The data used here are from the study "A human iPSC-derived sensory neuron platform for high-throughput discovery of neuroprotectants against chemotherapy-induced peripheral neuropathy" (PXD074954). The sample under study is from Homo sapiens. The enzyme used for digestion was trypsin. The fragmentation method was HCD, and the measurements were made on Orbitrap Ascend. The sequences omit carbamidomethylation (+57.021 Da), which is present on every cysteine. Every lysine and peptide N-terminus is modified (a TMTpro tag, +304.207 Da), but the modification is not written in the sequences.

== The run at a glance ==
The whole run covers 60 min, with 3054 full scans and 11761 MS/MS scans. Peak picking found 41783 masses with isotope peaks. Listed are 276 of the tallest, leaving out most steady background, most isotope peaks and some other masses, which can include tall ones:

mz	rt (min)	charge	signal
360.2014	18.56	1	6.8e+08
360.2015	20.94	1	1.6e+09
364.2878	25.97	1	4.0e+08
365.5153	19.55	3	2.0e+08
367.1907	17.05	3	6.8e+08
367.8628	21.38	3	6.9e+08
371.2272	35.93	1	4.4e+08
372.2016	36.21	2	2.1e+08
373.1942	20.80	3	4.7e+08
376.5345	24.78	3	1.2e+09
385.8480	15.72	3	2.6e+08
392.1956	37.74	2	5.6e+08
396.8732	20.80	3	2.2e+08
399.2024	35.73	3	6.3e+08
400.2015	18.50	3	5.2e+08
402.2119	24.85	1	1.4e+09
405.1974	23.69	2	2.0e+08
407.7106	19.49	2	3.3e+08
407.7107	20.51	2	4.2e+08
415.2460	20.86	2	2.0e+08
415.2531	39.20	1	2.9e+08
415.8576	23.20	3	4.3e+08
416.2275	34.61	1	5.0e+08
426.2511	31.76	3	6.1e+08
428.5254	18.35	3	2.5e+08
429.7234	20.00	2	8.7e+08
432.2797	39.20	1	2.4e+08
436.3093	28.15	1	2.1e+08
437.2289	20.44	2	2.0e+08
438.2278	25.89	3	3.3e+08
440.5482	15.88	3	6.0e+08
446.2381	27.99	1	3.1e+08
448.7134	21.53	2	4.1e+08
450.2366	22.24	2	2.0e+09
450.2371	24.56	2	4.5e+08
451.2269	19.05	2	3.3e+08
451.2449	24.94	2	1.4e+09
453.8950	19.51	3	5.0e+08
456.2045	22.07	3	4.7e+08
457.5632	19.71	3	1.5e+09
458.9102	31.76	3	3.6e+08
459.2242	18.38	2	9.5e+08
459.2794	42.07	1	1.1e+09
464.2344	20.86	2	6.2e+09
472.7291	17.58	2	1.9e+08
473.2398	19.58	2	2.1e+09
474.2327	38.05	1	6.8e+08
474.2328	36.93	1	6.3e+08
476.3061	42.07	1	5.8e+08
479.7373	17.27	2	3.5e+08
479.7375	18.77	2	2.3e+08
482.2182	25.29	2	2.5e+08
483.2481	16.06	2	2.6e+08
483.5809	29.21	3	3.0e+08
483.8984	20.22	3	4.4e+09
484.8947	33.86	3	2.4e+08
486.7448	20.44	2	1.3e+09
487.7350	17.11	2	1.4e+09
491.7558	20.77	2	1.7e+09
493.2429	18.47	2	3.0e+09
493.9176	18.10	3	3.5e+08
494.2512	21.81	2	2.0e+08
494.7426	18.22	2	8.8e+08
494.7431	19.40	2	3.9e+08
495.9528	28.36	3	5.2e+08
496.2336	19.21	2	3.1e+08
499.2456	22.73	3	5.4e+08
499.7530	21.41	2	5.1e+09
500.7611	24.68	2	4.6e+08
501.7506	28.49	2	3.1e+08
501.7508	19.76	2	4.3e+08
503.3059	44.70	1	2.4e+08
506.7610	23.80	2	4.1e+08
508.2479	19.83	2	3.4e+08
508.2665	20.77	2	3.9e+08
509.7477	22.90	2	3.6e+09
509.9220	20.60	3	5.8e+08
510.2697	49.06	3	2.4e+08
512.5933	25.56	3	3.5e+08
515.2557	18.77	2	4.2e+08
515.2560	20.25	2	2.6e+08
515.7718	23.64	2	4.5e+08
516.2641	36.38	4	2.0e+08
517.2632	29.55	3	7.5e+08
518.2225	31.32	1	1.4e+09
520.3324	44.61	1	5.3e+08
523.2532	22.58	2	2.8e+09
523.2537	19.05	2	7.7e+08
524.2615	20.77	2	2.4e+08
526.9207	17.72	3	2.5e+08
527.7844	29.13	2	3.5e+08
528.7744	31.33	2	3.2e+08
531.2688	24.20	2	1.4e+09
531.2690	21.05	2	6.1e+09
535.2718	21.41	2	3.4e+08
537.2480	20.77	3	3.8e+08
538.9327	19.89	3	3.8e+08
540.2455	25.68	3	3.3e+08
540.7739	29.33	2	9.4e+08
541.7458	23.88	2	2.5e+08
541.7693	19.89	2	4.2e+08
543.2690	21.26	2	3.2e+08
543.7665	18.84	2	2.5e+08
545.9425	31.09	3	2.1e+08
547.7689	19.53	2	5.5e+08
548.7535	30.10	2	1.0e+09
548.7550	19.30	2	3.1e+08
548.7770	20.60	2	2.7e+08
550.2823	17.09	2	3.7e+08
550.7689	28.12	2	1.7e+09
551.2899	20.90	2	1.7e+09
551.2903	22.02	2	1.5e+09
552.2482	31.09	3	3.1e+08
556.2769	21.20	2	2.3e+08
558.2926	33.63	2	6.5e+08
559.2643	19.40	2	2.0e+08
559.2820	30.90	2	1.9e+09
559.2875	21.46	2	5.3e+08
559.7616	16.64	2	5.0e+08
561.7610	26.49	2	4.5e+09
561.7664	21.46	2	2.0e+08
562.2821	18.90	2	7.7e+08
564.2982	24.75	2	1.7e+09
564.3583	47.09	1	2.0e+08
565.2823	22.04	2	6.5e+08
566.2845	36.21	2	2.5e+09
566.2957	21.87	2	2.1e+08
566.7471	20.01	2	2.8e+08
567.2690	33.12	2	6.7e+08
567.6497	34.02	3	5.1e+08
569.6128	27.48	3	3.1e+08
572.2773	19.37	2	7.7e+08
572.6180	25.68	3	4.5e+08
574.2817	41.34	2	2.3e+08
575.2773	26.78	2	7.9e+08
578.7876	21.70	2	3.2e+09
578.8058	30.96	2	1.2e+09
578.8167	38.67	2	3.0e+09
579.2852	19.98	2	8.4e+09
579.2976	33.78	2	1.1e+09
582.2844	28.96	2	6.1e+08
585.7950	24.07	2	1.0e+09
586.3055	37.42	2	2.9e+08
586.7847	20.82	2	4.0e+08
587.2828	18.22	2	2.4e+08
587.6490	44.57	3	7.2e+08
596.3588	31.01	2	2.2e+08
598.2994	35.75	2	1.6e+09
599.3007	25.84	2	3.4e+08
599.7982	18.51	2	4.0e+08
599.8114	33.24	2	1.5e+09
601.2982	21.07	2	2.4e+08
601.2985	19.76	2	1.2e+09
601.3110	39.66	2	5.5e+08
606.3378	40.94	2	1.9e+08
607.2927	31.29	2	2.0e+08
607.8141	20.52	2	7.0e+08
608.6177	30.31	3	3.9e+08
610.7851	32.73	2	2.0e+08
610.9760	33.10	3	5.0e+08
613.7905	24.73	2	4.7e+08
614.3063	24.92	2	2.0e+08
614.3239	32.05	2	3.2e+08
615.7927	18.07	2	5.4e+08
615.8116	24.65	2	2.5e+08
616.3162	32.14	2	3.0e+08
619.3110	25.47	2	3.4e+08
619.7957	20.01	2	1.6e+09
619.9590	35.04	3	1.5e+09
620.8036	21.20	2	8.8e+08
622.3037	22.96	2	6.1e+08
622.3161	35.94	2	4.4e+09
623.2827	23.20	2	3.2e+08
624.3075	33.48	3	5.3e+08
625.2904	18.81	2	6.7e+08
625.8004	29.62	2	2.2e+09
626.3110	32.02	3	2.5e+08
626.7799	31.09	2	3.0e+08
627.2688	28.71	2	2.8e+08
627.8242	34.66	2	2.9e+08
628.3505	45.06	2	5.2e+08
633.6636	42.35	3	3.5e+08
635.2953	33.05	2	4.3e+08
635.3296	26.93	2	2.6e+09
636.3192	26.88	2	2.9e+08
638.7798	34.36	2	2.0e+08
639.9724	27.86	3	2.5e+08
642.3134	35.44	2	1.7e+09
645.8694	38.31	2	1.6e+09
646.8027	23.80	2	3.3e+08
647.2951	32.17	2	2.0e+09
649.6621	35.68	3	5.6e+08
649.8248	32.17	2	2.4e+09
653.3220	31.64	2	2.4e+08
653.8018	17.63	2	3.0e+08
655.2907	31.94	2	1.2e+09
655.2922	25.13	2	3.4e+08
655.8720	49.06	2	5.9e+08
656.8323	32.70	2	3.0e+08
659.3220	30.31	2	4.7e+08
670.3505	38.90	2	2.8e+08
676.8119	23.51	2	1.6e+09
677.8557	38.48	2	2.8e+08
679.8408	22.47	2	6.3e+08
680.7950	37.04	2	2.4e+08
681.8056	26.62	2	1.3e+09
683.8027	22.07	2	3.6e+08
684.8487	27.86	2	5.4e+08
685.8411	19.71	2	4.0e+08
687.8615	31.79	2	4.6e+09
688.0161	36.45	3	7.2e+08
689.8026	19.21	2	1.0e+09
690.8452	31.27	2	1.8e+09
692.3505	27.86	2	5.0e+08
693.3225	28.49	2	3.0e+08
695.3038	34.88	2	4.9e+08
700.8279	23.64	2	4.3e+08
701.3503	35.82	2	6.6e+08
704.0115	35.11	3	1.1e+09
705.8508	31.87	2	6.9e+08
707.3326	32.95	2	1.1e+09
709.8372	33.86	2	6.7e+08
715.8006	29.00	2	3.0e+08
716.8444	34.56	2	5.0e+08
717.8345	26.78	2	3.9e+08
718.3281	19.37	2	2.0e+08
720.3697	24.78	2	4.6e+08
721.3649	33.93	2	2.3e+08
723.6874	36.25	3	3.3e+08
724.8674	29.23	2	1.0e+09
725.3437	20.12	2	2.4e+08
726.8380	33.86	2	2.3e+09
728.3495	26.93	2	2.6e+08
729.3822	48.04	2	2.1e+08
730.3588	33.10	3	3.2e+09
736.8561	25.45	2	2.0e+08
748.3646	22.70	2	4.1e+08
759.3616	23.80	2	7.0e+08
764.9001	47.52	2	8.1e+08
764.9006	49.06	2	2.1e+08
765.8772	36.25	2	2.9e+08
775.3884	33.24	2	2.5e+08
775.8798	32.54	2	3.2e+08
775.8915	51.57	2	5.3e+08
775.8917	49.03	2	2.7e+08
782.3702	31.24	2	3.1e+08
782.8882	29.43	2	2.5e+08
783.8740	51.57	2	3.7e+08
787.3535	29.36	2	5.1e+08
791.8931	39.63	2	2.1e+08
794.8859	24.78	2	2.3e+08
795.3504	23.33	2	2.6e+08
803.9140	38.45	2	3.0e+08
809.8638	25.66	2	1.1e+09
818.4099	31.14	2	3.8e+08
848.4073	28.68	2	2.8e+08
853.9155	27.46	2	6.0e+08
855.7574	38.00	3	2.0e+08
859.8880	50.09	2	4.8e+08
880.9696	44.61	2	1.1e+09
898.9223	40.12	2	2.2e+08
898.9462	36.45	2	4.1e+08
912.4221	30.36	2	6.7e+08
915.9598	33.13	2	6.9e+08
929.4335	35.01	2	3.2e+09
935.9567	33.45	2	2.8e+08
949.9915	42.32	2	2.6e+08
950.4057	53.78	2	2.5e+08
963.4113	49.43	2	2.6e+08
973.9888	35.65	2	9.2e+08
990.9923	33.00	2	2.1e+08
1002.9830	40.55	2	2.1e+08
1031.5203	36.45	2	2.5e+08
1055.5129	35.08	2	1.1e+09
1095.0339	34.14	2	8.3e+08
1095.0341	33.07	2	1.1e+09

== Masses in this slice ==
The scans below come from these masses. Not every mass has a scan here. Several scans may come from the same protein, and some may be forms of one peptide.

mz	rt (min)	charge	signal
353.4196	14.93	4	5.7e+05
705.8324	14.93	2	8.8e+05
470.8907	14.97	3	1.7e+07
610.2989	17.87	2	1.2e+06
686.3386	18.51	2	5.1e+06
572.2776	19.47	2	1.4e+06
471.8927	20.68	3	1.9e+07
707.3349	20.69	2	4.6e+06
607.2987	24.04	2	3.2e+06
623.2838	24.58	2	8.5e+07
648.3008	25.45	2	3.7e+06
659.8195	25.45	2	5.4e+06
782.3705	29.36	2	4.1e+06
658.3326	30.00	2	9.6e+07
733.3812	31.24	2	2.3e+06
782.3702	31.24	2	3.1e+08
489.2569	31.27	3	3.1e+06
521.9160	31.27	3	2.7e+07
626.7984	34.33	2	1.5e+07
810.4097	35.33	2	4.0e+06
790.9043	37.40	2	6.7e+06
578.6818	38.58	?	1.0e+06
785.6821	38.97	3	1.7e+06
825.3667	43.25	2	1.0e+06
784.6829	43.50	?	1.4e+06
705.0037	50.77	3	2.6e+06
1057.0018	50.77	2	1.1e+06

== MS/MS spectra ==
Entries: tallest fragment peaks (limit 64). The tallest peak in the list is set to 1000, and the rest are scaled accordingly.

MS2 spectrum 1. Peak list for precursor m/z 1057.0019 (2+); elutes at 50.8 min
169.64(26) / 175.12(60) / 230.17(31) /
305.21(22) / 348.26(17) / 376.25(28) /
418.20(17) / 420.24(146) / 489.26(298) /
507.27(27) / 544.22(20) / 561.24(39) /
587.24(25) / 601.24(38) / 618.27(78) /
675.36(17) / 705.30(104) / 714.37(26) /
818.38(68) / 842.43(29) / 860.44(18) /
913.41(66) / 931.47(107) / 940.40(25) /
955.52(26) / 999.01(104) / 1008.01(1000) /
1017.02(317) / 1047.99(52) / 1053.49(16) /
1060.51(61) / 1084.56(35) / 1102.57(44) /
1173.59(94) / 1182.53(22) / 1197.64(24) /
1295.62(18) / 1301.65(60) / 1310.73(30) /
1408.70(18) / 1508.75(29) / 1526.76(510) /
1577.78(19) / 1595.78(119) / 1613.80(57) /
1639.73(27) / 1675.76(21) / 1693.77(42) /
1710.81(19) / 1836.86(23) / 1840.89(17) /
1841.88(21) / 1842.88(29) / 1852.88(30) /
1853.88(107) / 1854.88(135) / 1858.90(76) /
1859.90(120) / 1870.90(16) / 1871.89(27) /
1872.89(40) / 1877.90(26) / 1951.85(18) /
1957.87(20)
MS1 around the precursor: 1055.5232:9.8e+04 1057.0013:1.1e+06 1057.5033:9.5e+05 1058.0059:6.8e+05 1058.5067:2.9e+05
Proposed sequence: DS[+79.9663]PQQLELLSGPCER
Estimated confidence: very strong, 99%
Marked peaks: 1008.01 parent-H3PO4++ | 1526.76 y13 | 489.26 b2-H3PO4 | 420.24 b1 | 1595.78 y14-H3PO4 | 931.47 y8 | 705.30 y6 | 1173.59 y10 | 618.27 y5 | 818.38 y7 | 1060.51 y9 | 175.12 y1 | 1301.65 y11 | 1047.99 parent-H2O++ | 1693.77 y14 | 561.24 y4 | 601.24 y5-NH3 | 1084.56 b7-H3PO4 | 1310.73 b9-H3PO4 | 1508.75 y13-H2O | 842.43 b5-H3PO4 | 1842.88 b14-H3PO4 2nd isotope | 955.52 b6-H3PO4 | 714.37 b4-H3PO4 | 940.40 b5 | 587.24 b2 | 1197.64 b8-H3PO4 | 305.21 cleaved tag | 1182.53 b7 | 1841.88 b14-H3PO4 isotope | 1675.76 y14-H2O | 544.22 y4-NH3 | 1295.62 b8 | 1408.70 b9 | 1840.89 b14-H3PO4 | 1053.49 b6

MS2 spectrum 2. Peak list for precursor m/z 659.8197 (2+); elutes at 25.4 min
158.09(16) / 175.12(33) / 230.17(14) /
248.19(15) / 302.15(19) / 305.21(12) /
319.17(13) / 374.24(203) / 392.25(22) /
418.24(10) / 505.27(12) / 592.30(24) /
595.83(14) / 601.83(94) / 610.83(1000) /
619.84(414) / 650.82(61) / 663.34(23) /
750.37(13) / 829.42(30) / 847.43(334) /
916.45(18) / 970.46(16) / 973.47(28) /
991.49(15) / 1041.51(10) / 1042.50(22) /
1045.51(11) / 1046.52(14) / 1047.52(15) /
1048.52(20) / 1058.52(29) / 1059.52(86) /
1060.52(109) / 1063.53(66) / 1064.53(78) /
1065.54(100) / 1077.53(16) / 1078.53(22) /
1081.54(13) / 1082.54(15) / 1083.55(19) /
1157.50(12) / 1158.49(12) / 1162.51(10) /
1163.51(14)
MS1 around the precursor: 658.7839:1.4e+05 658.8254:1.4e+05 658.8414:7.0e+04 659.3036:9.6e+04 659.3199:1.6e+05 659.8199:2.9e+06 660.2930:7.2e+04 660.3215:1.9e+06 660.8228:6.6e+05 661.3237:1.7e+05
Proposed sequence: S[+79.9663]PSASSVGSR
Estimated confidence: very strong, 99%
Marked peaks: 610.83 parent-H3PO4++ | 847.43 y9 | 650.82 parent-H2O++ | 175.12 y1 | 829.42 y9-H2O | 592.30 y6 | 663.34 y7 | 302.15 y3-NH3 | 158.09 y1-NH3 | 319.17 y3 | 750.37 y8 | 305.21 cleaved tag | 505.27 y5 | 418.24 y4

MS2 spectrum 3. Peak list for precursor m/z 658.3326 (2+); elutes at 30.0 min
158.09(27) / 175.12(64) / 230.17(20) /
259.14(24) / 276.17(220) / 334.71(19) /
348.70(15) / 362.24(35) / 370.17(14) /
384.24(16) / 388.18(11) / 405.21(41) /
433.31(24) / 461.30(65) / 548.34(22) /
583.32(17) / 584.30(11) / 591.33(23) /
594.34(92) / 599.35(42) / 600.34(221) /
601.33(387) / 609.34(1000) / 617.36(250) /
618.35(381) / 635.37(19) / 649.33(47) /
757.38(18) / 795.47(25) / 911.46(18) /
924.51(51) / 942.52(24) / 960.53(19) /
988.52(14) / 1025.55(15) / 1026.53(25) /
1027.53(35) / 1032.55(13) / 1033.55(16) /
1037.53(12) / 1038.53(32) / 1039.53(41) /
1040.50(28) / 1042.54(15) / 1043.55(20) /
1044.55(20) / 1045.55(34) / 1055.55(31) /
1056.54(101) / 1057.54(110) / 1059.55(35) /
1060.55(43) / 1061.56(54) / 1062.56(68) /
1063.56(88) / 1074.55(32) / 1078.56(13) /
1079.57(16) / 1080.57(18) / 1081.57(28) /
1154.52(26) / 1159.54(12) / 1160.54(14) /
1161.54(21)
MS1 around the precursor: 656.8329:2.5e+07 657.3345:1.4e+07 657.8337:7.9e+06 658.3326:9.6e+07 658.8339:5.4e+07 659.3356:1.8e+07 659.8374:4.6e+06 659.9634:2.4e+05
Proposed sequence: GVSS[+79.9663]PVETR
Estimated confidence: very strong, 99%
Marked peaks: 609.34 parent-H3PO4++ | 601.33 y5 | 617.36 b4-H3PO4 | 276.17 y2 | 461.30 b2 | 175.12 y1 | 649.33 parent-H2O++ | 405.21 y3 | 362.24 b1 | 1040.50 b7 | 158.09 y1-NH3 | 259.14 y2-NH3 | 942.52 b7-H3PO4 | 433.31 a2 | 548.34 b3 | 911.46 b6 | 757.38 y7-H3PO4 | 583.32 y5-H2O | 388.18 y3-NH3 | 584.30 y5-NH3

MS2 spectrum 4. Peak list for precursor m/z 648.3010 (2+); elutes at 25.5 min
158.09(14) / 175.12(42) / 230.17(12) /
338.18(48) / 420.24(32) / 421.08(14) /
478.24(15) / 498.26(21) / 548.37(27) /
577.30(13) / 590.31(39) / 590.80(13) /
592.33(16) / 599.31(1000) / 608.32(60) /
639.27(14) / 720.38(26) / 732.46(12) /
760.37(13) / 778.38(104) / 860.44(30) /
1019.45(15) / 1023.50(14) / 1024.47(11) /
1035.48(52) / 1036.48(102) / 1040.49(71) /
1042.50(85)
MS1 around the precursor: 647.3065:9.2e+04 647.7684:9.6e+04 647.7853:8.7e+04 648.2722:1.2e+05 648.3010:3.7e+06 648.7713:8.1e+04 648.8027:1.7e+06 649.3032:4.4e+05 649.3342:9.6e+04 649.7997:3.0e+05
Proposed sequence: DATQAS[+79.9663]YR
Estimated confidence: very strong, 99%
Marked peaks: 599.31 parent-H3PO4++ | 778.38 y7-H3PO4 | 338.18 y2 | 175.12 y1 | 420.24 b1 | 860.44 b6-H3PO4 | 720.38 b4 | 592.33 b3 | 478.24 y4-H3PO4 | 1023.50 b7-H3PO4 | 158.09 y1-NH3

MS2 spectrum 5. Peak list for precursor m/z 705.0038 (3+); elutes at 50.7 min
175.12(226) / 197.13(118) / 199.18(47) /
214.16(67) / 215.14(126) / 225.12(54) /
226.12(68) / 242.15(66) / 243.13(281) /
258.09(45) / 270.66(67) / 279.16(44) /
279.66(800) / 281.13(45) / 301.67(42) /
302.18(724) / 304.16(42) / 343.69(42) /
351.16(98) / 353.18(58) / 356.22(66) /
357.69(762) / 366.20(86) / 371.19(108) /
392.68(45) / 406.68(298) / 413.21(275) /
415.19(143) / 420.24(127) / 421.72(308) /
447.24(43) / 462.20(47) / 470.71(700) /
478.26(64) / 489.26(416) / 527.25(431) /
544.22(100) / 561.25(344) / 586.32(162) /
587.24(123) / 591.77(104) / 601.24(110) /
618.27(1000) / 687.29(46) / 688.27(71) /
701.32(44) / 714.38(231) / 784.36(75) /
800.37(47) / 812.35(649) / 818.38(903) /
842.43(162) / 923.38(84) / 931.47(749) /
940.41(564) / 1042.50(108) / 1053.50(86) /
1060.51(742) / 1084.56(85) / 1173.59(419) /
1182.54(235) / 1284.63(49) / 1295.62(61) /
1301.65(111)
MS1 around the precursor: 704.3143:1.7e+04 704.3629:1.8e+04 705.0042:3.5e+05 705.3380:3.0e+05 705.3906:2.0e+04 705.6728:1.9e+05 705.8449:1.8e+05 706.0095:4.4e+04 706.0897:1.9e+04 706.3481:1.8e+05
Same neutral mass as scan 1, at another charge and at about the same time. Shared peaks include scan 1's y1, y4, y5, y7, y8, y9, y10 and y11.
Proposed sequence: DS[+79.9663]PQQLELLSGPCER
Estimated confidence: very strong, 99%
Marked peaks: 618.27 y5 | 818.38 y7 | 931.47 y8 | 1060.51 y9 | 812.35 b4 | 940.41 b5 | 1173.59 y10 | 489.26 b2-H3PO4 | 561.25 y4 | 243.13 internal-LE | 1182.54 b7 | 714.38 b4-H3PO4 | 175.12 y1 | 586.32 b3-H3PO4 | 842.43 b5-H3PO4 | 420.24 b1 | 215.14 internal-LE-CO | 587.24 b2 | 1301.65 y11 | 601.24 y5-NH3 | 1042.50 y9-H2O | 371.19 internal-QLE | 544.22 y4-NH3 | 1053.50 b6 | 1084.56 b7-H3PO4 | 923.38 b5-NH3 | 784.36 a4 | 688.27 y6-NH3 | 226.12 internal-PQ | 214.16 internal-QL-CO | 242.15 internal-QL | 356.22 internal-LEL | 1295.62 b8 | 353.18 internal-QLE-H2O | 225.12 internal-LE-H2O | 1284.63 y11-NH3 | 800.37 y7-H2O | 687.29 y6-H2O | 281.13 y4++ | 258.09 internal-PC | 304.16 y2

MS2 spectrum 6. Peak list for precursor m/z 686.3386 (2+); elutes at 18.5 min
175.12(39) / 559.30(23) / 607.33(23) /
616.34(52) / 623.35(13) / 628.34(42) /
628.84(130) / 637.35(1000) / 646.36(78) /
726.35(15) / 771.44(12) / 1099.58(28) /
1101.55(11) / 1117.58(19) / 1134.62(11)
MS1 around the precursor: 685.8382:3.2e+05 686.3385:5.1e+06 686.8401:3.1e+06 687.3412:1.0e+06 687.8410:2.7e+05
Proposed sequence: SRGPS[+79.9663]QAER
Estimated confidence: moderate, 65%
Could also be: S[+79.9663]RGPSQAER (very weak, 20%)
Marked peaks, taking the likeliest candidate: 637.35 parent-H3PO4++ | 175.12 y1 | 1099.58 b8-H3PO4 | 726.35 y7-H3PO4 | 771.44 b5-H3PO4

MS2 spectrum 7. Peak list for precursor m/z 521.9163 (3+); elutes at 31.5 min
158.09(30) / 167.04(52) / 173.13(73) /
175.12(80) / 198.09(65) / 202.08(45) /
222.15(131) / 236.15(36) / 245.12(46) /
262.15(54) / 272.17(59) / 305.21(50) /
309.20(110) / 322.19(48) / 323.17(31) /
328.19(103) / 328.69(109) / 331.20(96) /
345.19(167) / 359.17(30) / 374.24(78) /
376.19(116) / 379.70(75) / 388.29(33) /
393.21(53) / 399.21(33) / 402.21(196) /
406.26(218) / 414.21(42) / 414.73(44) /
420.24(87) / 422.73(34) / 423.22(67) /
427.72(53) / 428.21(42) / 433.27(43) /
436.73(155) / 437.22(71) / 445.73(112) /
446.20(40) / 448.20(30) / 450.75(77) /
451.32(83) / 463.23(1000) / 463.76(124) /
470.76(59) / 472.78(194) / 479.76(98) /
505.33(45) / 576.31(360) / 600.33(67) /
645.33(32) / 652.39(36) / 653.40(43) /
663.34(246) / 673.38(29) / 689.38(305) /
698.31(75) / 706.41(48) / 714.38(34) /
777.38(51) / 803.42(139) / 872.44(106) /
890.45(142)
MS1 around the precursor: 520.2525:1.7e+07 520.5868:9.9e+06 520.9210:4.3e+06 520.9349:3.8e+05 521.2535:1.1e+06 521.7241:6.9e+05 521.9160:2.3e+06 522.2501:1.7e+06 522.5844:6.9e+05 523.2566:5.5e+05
Proposed sequence: TVS[+79.9663]DNSLSNSR
Estimated confidence: very strong, 99%
Marked peaks: 463.23 y4 | 576.31 y5 | 689.38 b4-H3PO4 | 663.34 y6 | 406.26 b1 | 890.45 b6-H3PO4 | 803.42 b5-H3PO4 | 376.19 y3 | 175.12 y1 | 262.15 y2 | 777.38 y7 | 305.21 cleaved tag | 245.12 y2-NH3 | 202.08 internal-NS | 505.33 b2 | 446.20 y4-NH3 | 645.33 y6-H2O | 323.17 y6-H2O++ | 359.17 y3-NH3 | 158.09 y1-NH3

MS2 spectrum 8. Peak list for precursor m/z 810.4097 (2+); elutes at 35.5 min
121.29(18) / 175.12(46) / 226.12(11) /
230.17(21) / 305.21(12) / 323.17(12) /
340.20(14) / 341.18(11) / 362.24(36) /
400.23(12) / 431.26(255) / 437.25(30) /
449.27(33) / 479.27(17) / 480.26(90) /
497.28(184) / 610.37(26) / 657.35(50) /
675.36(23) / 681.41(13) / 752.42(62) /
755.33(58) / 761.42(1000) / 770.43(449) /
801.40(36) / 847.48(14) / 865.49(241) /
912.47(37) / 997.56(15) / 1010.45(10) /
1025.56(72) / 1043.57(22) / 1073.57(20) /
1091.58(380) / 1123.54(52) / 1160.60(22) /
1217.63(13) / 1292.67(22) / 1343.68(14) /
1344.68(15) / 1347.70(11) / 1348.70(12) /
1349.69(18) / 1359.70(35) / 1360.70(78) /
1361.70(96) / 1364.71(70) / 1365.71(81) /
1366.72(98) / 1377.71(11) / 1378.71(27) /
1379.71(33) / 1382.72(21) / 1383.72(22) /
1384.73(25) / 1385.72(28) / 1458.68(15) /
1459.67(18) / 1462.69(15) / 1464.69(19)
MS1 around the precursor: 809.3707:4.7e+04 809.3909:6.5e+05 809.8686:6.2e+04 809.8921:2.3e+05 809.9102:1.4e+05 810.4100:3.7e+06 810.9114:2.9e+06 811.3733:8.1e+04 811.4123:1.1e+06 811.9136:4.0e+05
Proposed sequence: GS[+79.9663]PEPSALPPQR
Estimated confidence: very strong, 99%
Marked peaks: 761.42 parent-H3PO4++ | 1091.58 y10 | 431.26 b2-H3PO4 | 865.49 y8 | 497.28 y4 | 480.26 y4-NH3 | 1025.56 b8-H3PO4 | 755.33 b4 | 1123.54 b8 | 657.35 b4-H3PO4 | 175.12 y1 | 912.47 b7-H3PO4 | 362.24 b1 | 801.40 parent-H2O++ | 610.37 y5 | 1160.60 y11-H3PO4 | 1073.57 y10-H2O | 479.27 y4-H2O | 847.48 y8-H2O | 681.41 y6 | 400.23 y3 | 323.17 internal-PPQ | 305.21 cleaved tag | 226.12 internal-PQ | 1010.45 b7

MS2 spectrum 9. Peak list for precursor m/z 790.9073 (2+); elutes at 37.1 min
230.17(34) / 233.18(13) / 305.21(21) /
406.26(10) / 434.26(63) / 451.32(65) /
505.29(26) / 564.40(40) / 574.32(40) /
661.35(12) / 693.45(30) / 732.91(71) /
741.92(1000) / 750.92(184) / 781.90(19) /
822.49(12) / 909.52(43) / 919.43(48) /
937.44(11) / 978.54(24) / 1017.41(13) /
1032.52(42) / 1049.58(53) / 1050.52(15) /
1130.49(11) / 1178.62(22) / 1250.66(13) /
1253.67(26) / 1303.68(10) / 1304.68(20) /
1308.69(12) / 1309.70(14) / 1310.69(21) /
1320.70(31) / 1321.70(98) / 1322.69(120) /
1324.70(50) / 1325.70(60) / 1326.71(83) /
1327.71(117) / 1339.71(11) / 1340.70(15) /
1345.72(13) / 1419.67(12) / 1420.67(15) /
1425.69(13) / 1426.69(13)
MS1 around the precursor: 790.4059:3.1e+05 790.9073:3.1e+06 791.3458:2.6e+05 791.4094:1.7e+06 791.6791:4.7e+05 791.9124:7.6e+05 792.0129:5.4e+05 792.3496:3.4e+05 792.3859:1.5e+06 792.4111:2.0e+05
Proposed sequence: EAS[+79.9663]SEELK
Estimated confidence: very strong, 98%
Marked peaks: 741.92 parent-H3PO4++ | 451.32 y1 | 434.26 b1 | 1049.58 y7-H3PO4 | 919.43 b6-H3PO4 | 909.52 y5 | 1032.52 b7-H3PO4 | 564.40 y2 | 574.32 b3-H3PO4 | 693.45 y3 | 505.29 b2 | 978.54 y6-H3PO4 | 305.21 cleaved tag | 781.90 parent-H2O++ | 1017.41 b6 | 661.35 b4-H3PO4 | 822.49 y4 | 1130.49 b7 | 406.26 a1

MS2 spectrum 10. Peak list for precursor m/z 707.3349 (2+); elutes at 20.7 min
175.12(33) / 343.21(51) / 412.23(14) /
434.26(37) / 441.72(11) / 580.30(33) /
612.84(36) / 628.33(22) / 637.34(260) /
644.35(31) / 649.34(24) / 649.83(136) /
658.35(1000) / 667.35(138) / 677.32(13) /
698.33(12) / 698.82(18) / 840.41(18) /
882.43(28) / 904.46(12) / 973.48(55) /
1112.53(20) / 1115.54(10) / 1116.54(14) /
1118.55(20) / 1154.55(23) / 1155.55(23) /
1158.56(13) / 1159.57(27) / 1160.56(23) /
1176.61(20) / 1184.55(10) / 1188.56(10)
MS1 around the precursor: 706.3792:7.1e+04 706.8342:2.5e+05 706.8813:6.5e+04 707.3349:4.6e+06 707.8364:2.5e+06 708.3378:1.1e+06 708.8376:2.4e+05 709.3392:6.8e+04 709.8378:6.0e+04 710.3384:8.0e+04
Proposed sequence: EGPCRS[+79.9663]PAR
Estimated confidence: very strong, 99%
Marked peaks: 658.35 parent-H3PO4++ | 973.48 b6-H3PO4 | 343.21 y3 | 434.26 b1 | 175.12 y1 | 882.43 y8-H3PO4 | 698.82 parent-NH3++ | 412.23 y4-H3PO4 | 904.46 b5 | 698.33 parent-H2O++ | 441.72 y8-H3PO4++

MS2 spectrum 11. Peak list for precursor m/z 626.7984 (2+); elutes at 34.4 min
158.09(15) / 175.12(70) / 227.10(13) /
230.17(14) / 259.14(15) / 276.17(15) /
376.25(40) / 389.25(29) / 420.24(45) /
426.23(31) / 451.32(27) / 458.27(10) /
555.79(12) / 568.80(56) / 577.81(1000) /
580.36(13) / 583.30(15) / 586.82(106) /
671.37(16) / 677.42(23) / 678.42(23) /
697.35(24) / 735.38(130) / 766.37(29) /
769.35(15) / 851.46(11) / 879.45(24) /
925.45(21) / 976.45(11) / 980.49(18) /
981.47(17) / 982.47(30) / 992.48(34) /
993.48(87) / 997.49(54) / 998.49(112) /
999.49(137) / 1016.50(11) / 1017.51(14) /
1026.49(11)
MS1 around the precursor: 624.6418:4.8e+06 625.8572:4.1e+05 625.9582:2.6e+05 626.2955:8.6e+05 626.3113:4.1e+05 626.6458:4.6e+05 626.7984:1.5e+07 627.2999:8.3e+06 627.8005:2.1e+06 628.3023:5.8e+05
Proposed sequence: DYNS[+79.9663]LTR
Estimated confidence: very strong, 99%
Marked peaks: 577.81 parent-H3PO4++ | 735.38 y6-H3PO4 | 175.12 y1 | 420.24 b1 | 389.25 y3 | 766.37 b4-H3PO4 | 879.45 b5-H3PO4 | 697.35 b3 | 276.17 y2 | 158.09 y1-NH3 | 259.14 y2-NH3 | 583.30 b2 | 458.27 y4-H3PO4

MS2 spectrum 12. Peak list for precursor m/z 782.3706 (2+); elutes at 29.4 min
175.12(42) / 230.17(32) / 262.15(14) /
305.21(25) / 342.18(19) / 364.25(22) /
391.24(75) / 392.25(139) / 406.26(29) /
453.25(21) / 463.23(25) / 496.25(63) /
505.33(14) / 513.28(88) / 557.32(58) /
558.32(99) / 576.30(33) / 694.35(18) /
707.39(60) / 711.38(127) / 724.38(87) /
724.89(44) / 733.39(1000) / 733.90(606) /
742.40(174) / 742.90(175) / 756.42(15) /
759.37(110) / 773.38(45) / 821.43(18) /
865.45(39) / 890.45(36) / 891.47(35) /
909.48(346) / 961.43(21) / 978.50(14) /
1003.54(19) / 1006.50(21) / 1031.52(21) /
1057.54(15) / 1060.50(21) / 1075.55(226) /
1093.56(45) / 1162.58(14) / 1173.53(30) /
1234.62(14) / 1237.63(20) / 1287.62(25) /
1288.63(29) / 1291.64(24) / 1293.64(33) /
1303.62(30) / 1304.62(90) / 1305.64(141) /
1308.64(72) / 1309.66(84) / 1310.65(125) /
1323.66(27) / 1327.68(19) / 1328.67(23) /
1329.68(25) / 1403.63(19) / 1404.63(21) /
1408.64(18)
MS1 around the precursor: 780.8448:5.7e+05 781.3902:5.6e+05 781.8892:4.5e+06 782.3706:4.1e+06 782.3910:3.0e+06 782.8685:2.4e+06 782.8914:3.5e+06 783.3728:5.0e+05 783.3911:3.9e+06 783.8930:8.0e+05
The same neutral mass as scan 7, at another charge, but 2 min earlier. A modification may sit on another residue here, which would move the fragments between the two sites. Shared peaks include scan 7's b1, b2, y1, y2, y4 and y5.
Proposed sequence: TVSDNS[+79.9663]LSNSR
Estimated confidence: very strong, 99%
Marked peaks: 733.39 parent-H3PO4++ | 759.37 y7-H3PO4 | 707.39 b4 | 175.12 y1 | 890.45 b6-H3PO4 | 576.30 y5 | 406.26 b1 | 305.21 cleaved tag | 463.23 y4 | 1291.64 b10-H3PO4 | 961.43 y9-H3PO4 | 1060.50 y10-H3PO4 | 1003.54 b7-H3PO4 | 821.43 b5 | 505.33 b2 | 262.15 y2

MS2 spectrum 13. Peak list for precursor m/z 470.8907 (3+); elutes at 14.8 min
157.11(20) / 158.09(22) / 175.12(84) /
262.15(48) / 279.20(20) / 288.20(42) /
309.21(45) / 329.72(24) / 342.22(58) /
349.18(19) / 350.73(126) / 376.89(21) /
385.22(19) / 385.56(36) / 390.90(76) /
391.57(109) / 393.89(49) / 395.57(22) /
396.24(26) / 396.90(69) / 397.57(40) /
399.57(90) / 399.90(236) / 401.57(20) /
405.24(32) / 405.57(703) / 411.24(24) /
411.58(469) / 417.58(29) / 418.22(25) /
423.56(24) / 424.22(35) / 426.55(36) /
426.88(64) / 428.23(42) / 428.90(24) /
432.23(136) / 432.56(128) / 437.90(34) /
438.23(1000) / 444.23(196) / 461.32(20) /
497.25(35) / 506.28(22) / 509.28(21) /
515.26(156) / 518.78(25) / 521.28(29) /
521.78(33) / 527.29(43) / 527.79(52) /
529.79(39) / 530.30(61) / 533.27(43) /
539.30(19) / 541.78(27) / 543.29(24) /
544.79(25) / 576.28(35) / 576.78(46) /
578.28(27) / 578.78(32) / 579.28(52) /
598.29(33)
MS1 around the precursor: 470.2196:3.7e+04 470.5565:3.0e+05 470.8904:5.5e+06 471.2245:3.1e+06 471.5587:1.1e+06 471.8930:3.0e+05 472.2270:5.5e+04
Proposed sequence: RRT[+79.9663]PS[+79.9663]SSR
Estimated confidence: strong, 85%
Could also be: RRT[+79.9663]PSS[+79.9663]SR (very weak, 10%)
Marked peaks, taking the likeliest candidate: 438.23 parent-H3PO4+++ | 515.26 y5-H3PO4 | 350.73 b3-H3PO4++ | 175.12 y1 | 262.15 y2 | 309.21 b2++ | 158.09 y1-NH3 | 157.11 y1-H2O | 461.32 b1 | 349.18 y3

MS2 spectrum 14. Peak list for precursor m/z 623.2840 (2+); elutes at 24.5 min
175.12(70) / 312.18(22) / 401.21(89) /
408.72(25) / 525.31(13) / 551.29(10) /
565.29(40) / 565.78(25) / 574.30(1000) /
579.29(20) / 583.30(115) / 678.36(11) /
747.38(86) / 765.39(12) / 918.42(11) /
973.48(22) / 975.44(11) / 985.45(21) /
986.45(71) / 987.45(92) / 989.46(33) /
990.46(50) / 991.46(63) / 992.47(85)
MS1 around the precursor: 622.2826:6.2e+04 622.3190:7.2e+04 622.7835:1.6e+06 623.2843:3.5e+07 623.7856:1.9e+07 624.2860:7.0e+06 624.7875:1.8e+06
Proposed sequence: GGCVS[+79.9663]PER
Estimated confidence: very strong, 99%
Marked peaks: 574.30 parent-H3PO4++ | 401.21 y3 | 747.38 b5-H3PO4 | 175.12 y1 | 973.48 b7-H3PO4 | 579.29 b3 | 678.36 b4 | 551.29 a3

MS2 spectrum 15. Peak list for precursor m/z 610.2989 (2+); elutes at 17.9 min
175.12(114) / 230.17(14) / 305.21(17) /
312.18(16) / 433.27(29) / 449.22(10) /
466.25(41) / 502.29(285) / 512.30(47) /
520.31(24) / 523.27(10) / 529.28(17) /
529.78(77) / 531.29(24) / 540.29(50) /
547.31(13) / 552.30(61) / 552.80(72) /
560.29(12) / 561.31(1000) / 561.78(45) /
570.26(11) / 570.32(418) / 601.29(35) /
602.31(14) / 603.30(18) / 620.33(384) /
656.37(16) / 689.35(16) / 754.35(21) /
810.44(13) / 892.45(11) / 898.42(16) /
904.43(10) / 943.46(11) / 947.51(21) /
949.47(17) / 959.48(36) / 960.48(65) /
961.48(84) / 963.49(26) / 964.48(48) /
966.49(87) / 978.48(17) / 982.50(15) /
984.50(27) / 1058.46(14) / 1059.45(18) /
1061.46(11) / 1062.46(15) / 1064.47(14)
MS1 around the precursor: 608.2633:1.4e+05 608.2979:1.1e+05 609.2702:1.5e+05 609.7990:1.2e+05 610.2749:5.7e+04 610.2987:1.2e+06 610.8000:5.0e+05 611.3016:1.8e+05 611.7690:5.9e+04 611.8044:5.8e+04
Proposed sequence: QS[+79.9663]PGPGHR
Estimated confidence: very strong, 99%
Marked peaks: 561.31 parent-H3PO4++ | 620.33 y6 | 502.29 b2-H3PO4 | 175.12 y1 | 466.25 y4 | 601.29 parent-H2O++ | 433.27 b1 | 754.35 b4 | 947.51 b7-H3PO4 | 603.30 y6-NH3 | 305.21 cleaved tag | 656.37 b4-H3PO4 | 312.18 y2 | 689.35 y7-H3PO4 | 810.44 b6-H3PO4 | 449.22 y4-NH3 | 523.27 y5

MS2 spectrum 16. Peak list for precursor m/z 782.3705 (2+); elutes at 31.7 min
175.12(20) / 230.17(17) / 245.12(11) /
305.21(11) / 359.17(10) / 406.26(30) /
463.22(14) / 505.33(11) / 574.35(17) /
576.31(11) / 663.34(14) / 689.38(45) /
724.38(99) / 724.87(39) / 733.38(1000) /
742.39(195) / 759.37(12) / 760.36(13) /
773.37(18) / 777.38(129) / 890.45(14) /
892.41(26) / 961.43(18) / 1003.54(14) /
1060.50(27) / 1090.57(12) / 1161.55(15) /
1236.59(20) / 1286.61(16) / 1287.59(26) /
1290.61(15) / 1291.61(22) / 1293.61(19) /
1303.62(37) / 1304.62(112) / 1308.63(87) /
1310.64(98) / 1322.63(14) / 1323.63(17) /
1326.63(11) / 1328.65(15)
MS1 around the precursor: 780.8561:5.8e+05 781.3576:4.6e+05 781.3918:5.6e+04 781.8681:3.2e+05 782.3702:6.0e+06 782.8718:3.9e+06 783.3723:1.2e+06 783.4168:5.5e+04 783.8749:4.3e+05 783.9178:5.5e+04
The same precursor as scan 12, but 2 min later. A modification may sit on another residue here, which would move the fragments between the two sites. The peaks in common include that scan's b1, b2, y1, y4 and y5.
Proposed sequence: TVS[+79.9663]DNSLSNSR
Estimated confidence: very strong, 99%
Marked peaks: 733.38 parent-H3PO4++ | 777.38 y7 | 689.38 b4-H3PO4 | 406.26 b1 | 1060.50 y10-H3PO4 | 892.41 y8 | 175.12 y1 | 773.37 parent-H2O++ | 961.43 y9-H3PO4 | 574.35 b3-H3PO4 | 890.45 b6-H3PO4 | 663.34 y6 | 463.22 y4 | 1003.54 b7-H3PO4 | 760.36 y7-NH3 | 759.37 y7-H2O | 1090.57 b8-H3PO4 | 245.12 y2-NH3 | 505.33 b2 | 576.31 y5 | 305.21 cleaved tag | 359.17 y3-NH3

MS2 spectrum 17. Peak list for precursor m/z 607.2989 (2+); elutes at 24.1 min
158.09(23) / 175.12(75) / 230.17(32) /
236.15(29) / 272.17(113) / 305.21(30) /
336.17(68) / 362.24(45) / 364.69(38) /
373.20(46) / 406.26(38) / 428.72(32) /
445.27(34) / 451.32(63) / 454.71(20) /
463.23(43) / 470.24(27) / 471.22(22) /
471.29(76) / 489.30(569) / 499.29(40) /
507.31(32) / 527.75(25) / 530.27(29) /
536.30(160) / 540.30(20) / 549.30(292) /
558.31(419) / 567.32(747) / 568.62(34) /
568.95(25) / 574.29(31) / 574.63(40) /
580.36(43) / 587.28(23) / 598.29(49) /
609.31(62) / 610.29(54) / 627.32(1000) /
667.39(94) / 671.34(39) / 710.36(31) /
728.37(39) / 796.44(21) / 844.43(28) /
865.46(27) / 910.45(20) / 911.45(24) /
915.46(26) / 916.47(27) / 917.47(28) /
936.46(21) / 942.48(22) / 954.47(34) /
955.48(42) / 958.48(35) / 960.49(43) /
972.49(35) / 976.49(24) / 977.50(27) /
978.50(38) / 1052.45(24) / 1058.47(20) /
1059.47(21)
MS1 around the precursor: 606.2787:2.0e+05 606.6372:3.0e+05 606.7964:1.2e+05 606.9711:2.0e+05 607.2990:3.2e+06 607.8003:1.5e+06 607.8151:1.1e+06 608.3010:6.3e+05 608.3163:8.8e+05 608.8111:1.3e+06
Proposed sequence: TT[+79.9663]PPGGGSR
Estimated confidence: weak, 50%
Marked peaks: 627.32 y7 | 489.30 b2-H3PO4 | 558.31 parent-H3PO4++ | 175.12 y1 | 609.31 y7-H2O | 610.29 y7-NH3 | 598.29 parent-H2O++ | 406.26 b1 | 710.36 y8-H3PO4 | 305.21 cleaved tag | 530.27 y6 | 158.09 y1-NH3 | 587.28 b2

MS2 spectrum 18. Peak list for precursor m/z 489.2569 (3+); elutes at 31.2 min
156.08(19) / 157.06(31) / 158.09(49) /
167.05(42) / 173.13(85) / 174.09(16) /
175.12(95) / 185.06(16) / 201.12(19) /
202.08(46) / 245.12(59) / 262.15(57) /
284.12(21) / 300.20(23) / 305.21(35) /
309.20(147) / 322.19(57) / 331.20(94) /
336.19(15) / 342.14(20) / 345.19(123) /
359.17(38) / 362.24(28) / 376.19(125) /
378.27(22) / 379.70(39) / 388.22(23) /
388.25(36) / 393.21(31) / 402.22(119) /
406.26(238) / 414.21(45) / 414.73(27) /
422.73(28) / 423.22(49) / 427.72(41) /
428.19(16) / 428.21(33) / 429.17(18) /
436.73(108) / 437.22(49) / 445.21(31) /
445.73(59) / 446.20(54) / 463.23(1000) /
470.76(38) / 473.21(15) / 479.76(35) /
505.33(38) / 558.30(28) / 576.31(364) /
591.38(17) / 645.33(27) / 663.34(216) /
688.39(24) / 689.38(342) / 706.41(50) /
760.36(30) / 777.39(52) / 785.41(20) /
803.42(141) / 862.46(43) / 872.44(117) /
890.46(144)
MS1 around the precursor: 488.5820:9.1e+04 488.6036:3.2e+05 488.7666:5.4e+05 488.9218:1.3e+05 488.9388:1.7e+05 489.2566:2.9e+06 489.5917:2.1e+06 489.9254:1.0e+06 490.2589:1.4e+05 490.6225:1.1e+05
Compared with scan 16, this peptide measures about 97.98 Da lighter. Recurring here: that scan's b1, b2, y1, y4, y5, y6 and y7.
Proposed sequence: TVS[-18.0106]DNSLSNSR
Estimated confidence: strong, 85%
Could also be: TVSD[-18.0106]NSLSNSR (very weak, 5%)
Marked peaks, taking the likeliest candidate: 463.23 y4 | 576.31 y5 | 689.38 b4 | 406.26 b1 | 663.34 y6 | 890.46 b6 | 803.42 b5 | 376.19 y3 | 872.44 b6-H2O | 175.12 y1 | 173.13 internal-SL-CO | 245.12 y2-NH3 | 262.15 y2 | 446.20 y4-NH3 | 777.39 y7 | 158.09 y1-NH3 | 202.08 internal-NS | 862.46 a6 | 167.05 internal-S[-18.0106]D-H2O | 505.33 b2 | 359.17 y3-NH3 | 305.21 cleaved tag | 157.06 internal-S[-18.0106]D-CO | 445.21 y4-H2O | 760.36 y7-NH3 | 558.30 y5-H2O | 645.33 y6-H2O | 378.27 a1 | 284.12 internal-VS[-18.0106]D | 785.41 b5-H2O | 201.12 internal-SL | 185.06 internal-S[-18.0106]D | 174.09 internal-NS-CO

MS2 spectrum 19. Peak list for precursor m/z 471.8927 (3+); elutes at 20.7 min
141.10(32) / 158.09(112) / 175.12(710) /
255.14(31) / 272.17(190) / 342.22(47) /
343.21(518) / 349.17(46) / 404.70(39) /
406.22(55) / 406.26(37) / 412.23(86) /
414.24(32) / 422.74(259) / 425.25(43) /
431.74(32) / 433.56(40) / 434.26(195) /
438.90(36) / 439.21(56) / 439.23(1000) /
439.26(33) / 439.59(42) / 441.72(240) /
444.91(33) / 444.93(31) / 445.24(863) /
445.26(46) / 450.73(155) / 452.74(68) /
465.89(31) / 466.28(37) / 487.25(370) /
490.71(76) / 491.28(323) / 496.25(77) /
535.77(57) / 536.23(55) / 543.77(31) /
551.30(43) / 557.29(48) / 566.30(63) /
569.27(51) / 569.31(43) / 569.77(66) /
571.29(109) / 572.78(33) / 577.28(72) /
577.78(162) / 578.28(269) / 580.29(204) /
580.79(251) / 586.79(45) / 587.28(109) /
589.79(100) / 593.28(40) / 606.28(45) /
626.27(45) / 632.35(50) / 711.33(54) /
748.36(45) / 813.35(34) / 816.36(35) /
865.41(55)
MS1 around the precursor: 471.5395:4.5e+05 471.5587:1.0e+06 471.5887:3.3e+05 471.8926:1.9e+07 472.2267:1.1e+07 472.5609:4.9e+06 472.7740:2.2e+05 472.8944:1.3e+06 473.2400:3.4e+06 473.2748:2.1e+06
Same neutral mass as scan 10, in a different charge state and at about the same time. Shared peaks include scan 10's b1, y1 and y3.
Proposed sequence: EGPCRS[+79.9663]PAR
Estimated confidence: very strong, 99%
Marked peaks: 439.23 parent-H3PO4+++ | 175.12 y1 | 343.21 y3 | 487.25 b6-H3PO4++ | 491.28 b2 | 441.72 y8-H3PO4++ | 434.26 b1 | 158.09 y1-NH3 | 571.29 b8-H3PO4++ | 412.23 y4-H3PO4 | 490.71 y8++ | 452.74 b5++ | 535.77 b7-H3PO4++ | 536.23 b6++ | 748.36 b4 | 406.26 a1 | 465.89 parent-H2O+++

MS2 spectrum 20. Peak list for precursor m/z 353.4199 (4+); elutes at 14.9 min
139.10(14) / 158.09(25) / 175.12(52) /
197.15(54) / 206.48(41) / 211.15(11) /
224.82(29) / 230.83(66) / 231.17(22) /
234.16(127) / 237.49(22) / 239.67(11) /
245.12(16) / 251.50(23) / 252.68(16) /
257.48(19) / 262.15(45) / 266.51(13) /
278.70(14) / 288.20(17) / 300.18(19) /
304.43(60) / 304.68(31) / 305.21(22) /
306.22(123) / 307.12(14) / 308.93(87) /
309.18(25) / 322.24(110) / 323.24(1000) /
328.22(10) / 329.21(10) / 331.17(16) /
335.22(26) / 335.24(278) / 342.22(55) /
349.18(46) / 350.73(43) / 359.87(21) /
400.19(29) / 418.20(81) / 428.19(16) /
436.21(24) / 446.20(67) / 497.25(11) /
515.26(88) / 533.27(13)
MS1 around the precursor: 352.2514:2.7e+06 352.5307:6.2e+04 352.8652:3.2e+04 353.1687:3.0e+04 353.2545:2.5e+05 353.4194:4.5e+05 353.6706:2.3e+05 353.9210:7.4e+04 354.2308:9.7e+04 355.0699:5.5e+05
The same neutral mass as scan 13, at another charge and at about the same time. Recurring here: that scan's y1, y2 and y3.
Proposed sequence: RRT[+79.9663]PS[+79.9663]SSR
Estimated confidence: strong, 85%
Could also be: RRT[+79.9663]PSS[+79.9663]SR (very weak, 10%)
Marked peaks, taking the likeliest candidate: 515.26 y5-H3PO4 | 418.20 y4-H3PO4 | 175.12 y1 | 349.18 y3 | 262.15 y2 | 350.73 b3-H3PO4++ | 206.48 b2+++ | 158.09 y1-NH3 | 305.21 cleaved tag | 331.17 y3-H2O | 245.12 y2-NH3 | 307.12 y5++

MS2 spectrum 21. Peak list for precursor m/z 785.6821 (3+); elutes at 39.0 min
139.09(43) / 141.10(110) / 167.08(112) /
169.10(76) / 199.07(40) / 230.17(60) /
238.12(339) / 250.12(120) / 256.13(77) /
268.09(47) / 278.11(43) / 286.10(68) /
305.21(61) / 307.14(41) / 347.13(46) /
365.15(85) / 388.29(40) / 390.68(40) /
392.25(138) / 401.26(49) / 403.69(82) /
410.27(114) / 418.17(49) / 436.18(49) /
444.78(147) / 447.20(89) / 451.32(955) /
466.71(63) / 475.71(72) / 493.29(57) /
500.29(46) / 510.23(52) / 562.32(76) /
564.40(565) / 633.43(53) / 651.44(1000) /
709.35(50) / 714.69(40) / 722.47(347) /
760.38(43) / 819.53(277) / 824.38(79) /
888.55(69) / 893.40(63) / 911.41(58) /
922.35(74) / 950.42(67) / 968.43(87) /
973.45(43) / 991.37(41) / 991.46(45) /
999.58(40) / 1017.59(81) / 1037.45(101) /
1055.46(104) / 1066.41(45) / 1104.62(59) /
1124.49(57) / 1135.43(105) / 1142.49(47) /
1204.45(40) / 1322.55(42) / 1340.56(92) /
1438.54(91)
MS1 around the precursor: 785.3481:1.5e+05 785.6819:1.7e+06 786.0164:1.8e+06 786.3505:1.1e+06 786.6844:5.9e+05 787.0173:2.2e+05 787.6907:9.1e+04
Proposed sequence: STS[+79.9663]M[+15.9949]DSGSSES[+79.9663]PASLK
Estimated confidence: strong, 95%
Marked peaks: 651.44 y3 | 451.32 y1 | 564.40 y2 | 722.47 y4 | 238.12 internal-PAS-H2O | 819.53 y5 | 444.78 y6-H3PO4++ | 392.25 b1 | 410.27 y5++ | 141.10 internal-PA-CO | 1135.43 b8-H2O | 1055.46 b8-H3PO4 | 1438.54 b11-H3PO4 | 968.43 b7-H3PO4 | 1017.59 y7-H3PO4 | 824.38 b5-H3PO4 | 256.13 internal-PAS | 562.32 b3-H3PO4 | 169.10 internal-PA | 922.35 b5 | 888.55 y6-H3PO4 | 305.21 cleaved tag | 1104.62 y8-H3PO4 | 911.41 b6-H3PO4 | 493.29 b2 | 633.43 y3-H2O | 709.35 b4-H3PO4 | 401.26 y5-H2O++ | 1142.49 b9-H3PO4 | 1066.41 b7 | 991.37 b6-H2O

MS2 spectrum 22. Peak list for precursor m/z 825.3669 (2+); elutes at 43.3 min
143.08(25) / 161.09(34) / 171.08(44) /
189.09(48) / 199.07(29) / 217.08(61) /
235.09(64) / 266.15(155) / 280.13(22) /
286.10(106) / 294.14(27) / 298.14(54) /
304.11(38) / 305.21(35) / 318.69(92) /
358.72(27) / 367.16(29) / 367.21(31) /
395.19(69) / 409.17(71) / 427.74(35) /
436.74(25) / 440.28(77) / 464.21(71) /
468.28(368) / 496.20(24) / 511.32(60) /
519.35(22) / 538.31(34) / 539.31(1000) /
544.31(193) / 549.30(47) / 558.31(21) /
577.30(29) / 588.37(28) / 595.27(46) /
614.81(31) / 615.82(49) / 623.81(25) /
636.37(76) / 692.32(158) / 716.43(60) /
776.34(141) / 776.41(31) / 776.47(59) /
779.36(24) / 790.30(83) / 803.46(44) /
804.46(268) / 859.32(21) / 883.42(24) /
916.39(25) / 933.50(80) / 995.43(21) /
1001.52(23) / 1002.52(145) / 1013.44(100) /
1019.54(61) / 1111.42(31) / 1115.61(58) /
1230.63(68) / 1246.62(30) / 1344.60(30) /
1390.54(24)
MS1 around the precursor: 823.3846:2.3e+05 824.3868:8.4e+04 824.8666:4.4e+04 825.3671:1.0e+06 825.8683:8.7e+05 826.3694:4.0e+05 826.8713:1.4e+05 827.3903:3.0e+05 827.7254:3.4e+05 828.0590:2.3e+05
Proposed sequence: YAPPAES[+79.9663]LDSTD
Estimated confidence: very strong, 99%
Marked peaks: 539.31 b2 | 468.28 b1 | 804.46 b5 | 266.15 internal-APP | 1002.52 b7-H3PO4 | 1013.44 y10-H3PO4 | 933.50 b6 | 440.28 a1 | 636.37 b3 | 395.19 internal-PPAE | 1230.63 b9-H3PO4 | 235.09 y2 | 217.08 y2-H2O | 511.32 a2 | 1115.61 b8-H3PO4 | 298.14 internal-PAE | 189.09 internal-ST | 171.08 internal-ST-H2O | 304.11 y3-H2O | 305.21 cleaved tag | 161.09 internal-ST-CO | 1111.42 y10 | 916.39 y9-H3PO4 | 280.13 internal-PAE-H2O

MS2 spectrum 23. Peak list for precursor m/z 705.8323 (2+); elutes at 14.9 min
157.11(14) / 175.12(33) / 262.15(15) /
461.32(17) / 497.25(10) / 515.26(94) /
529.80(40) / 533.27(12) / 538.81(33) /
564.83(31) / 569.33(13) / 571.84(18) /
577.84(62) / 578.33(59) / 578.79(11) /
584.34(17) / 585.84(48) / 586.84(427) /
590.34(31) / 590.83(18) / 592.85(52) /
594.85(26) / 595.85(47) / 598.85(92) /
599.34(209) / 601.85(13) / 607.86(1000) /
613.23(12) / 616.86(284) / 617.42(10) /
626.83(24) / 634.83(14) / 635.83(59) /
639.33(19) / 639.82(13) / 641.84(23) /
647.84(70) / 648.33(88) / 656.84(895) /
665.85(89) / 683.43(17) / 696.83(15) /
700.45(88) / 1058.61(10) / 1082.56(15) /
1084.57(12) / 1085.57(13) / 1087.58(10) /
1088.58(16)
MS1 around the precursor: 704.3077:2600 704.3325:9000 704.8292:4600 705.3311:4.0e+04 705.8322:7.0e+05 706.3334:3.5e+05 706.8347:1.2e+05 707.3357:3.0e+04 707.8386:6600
Same neutral mass as scan 13, at another charge and at about the same time. A modification may sit on another residue here, which would move the fragments between the two sites. Shared peaks include that scan's b1, y1 and y2.
Proposed sequence: RRT[+79.9663]PSS[+79.9663]SR
Estimated confidence: weak, 55%
Could also be: RRT[+79.9663]PS[+79.9663]SSR (weak, 40%)
Marked peaks, taking the likeliest candidate: 656.84 parent-H3PO4++ | 515.26 y5-H3PO4 | 700.45 b3-H3PO4 | 175.12 y1 | 461.32 b1 | 262.15 y2 | 696.83 parent-H2O++ | 157.11 y1-H2O | 613.23 y5 | 617.42 b2

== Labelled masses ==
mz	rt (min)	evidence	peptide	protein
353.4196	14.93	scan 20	RRT[+79.9663]PS[+79.9663]SSR (site uncertain)	SRSF11
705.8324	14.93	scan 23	RRT[+79.9663]PSS[+79.9663]SR (site uncertain)	SRSF11
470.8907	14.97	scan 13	RRT[+79.9663]PS[+79.9663]SSR (site uncertain)	SRSF11
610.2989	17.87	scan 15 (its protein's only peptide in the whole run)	QS[+79.9663]PGPGHR	AXIN1 (rests on one peptide)
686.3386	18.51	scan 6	SRGPS[+79.9663]QAER (site uncertain)	PITPNM1
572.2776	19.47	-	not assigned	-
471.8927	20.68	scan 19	EGPCRS[+79.9663]PAR	ZNF837
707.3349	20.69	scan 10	EGPCRS[+79.9663]PAR	ZNF837
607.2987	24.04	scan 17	TT[+79.9663]PPGGGSR (only a guess)	ZNF837, if the peptide is right
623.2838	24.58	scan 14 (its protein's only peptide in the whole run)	GGCVS[+79.9663]PER	ZNF777 (rests on one peptide)
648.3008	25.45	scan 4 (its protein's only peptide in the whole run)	DATQAS[+79.9663]YR	LLGL1 (rests on one peptide)
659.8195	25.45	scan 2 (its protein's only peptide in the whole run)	S[+79.9663]PSASSVGSR	TRIM24 (rests on one peptide)
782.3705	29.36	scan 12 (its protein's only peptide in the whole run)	TVSDNS[+79.9663]LSNSR	FNBP1 (rests on one peptide)
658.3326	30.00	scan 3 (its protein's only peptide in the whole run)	GVSS[+79.9663]PVETR	BICD1 (rests on one peptide)
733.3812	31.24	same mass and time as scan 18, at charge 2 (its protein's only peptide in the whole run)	TVS[-18.0106]DNSLSNSR (site uncertain)	FNBP1 (rests on one peptide)
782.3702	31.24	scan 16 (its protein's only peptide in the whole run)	TVS[+79.9663]DNSLSNSR	FNBP1 (rests on one peptide)
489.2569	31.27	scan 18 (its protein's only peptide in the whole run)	TVS[-18.0106]DNSLSNSR (site uncertain)	FNBP1 (rests on one peptide)
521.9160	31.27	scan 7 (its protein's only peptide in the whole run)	TVS[+79.9663]DNSLSNSR	FNBP1 (rests on one peptide)
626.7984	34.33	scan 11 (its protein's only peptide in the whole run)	DYNS[+79.9663]LTR	ITGB4 (rests on one peptide)
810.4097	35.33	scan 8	GS[+79.9663]PEPSALPPQR	PITPNM1
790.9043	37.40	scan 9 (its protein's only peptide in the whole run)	EAS[+79.9663]SEELK	DNAJC11 (rests on one peptide)
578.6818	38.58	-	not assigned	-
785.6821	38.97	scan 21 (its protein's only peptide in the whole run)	STS[+79.9663]M[+15.9949]DSGSSES[+79.9663]PASLK	ITSN1 (rests on one peptide)
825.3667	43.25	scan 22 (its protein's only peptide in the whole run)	YAPPAES[+79.9663]LDSTD	ZCCHC14 (rests on one peptide)
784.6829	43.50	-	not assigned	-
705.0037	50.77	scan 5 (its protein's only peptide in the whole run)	DS[+79.9663]PQQLELLSGPCER	IFNAR2 (rests on one peptide)
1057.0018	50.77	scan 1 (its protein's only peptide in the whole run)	DS[+79.9663]PQQLELLSGPCER	IFNAR2 (rests on one peptide)

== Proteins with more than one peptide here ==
- Scans 6 and 8: 2 peptides of Membrane-associated phosphatidylinositol transfer protein 1 (PITPNM1, O00562). These scans cover residues 620-631 and 1210-1218 of its 1244 residues.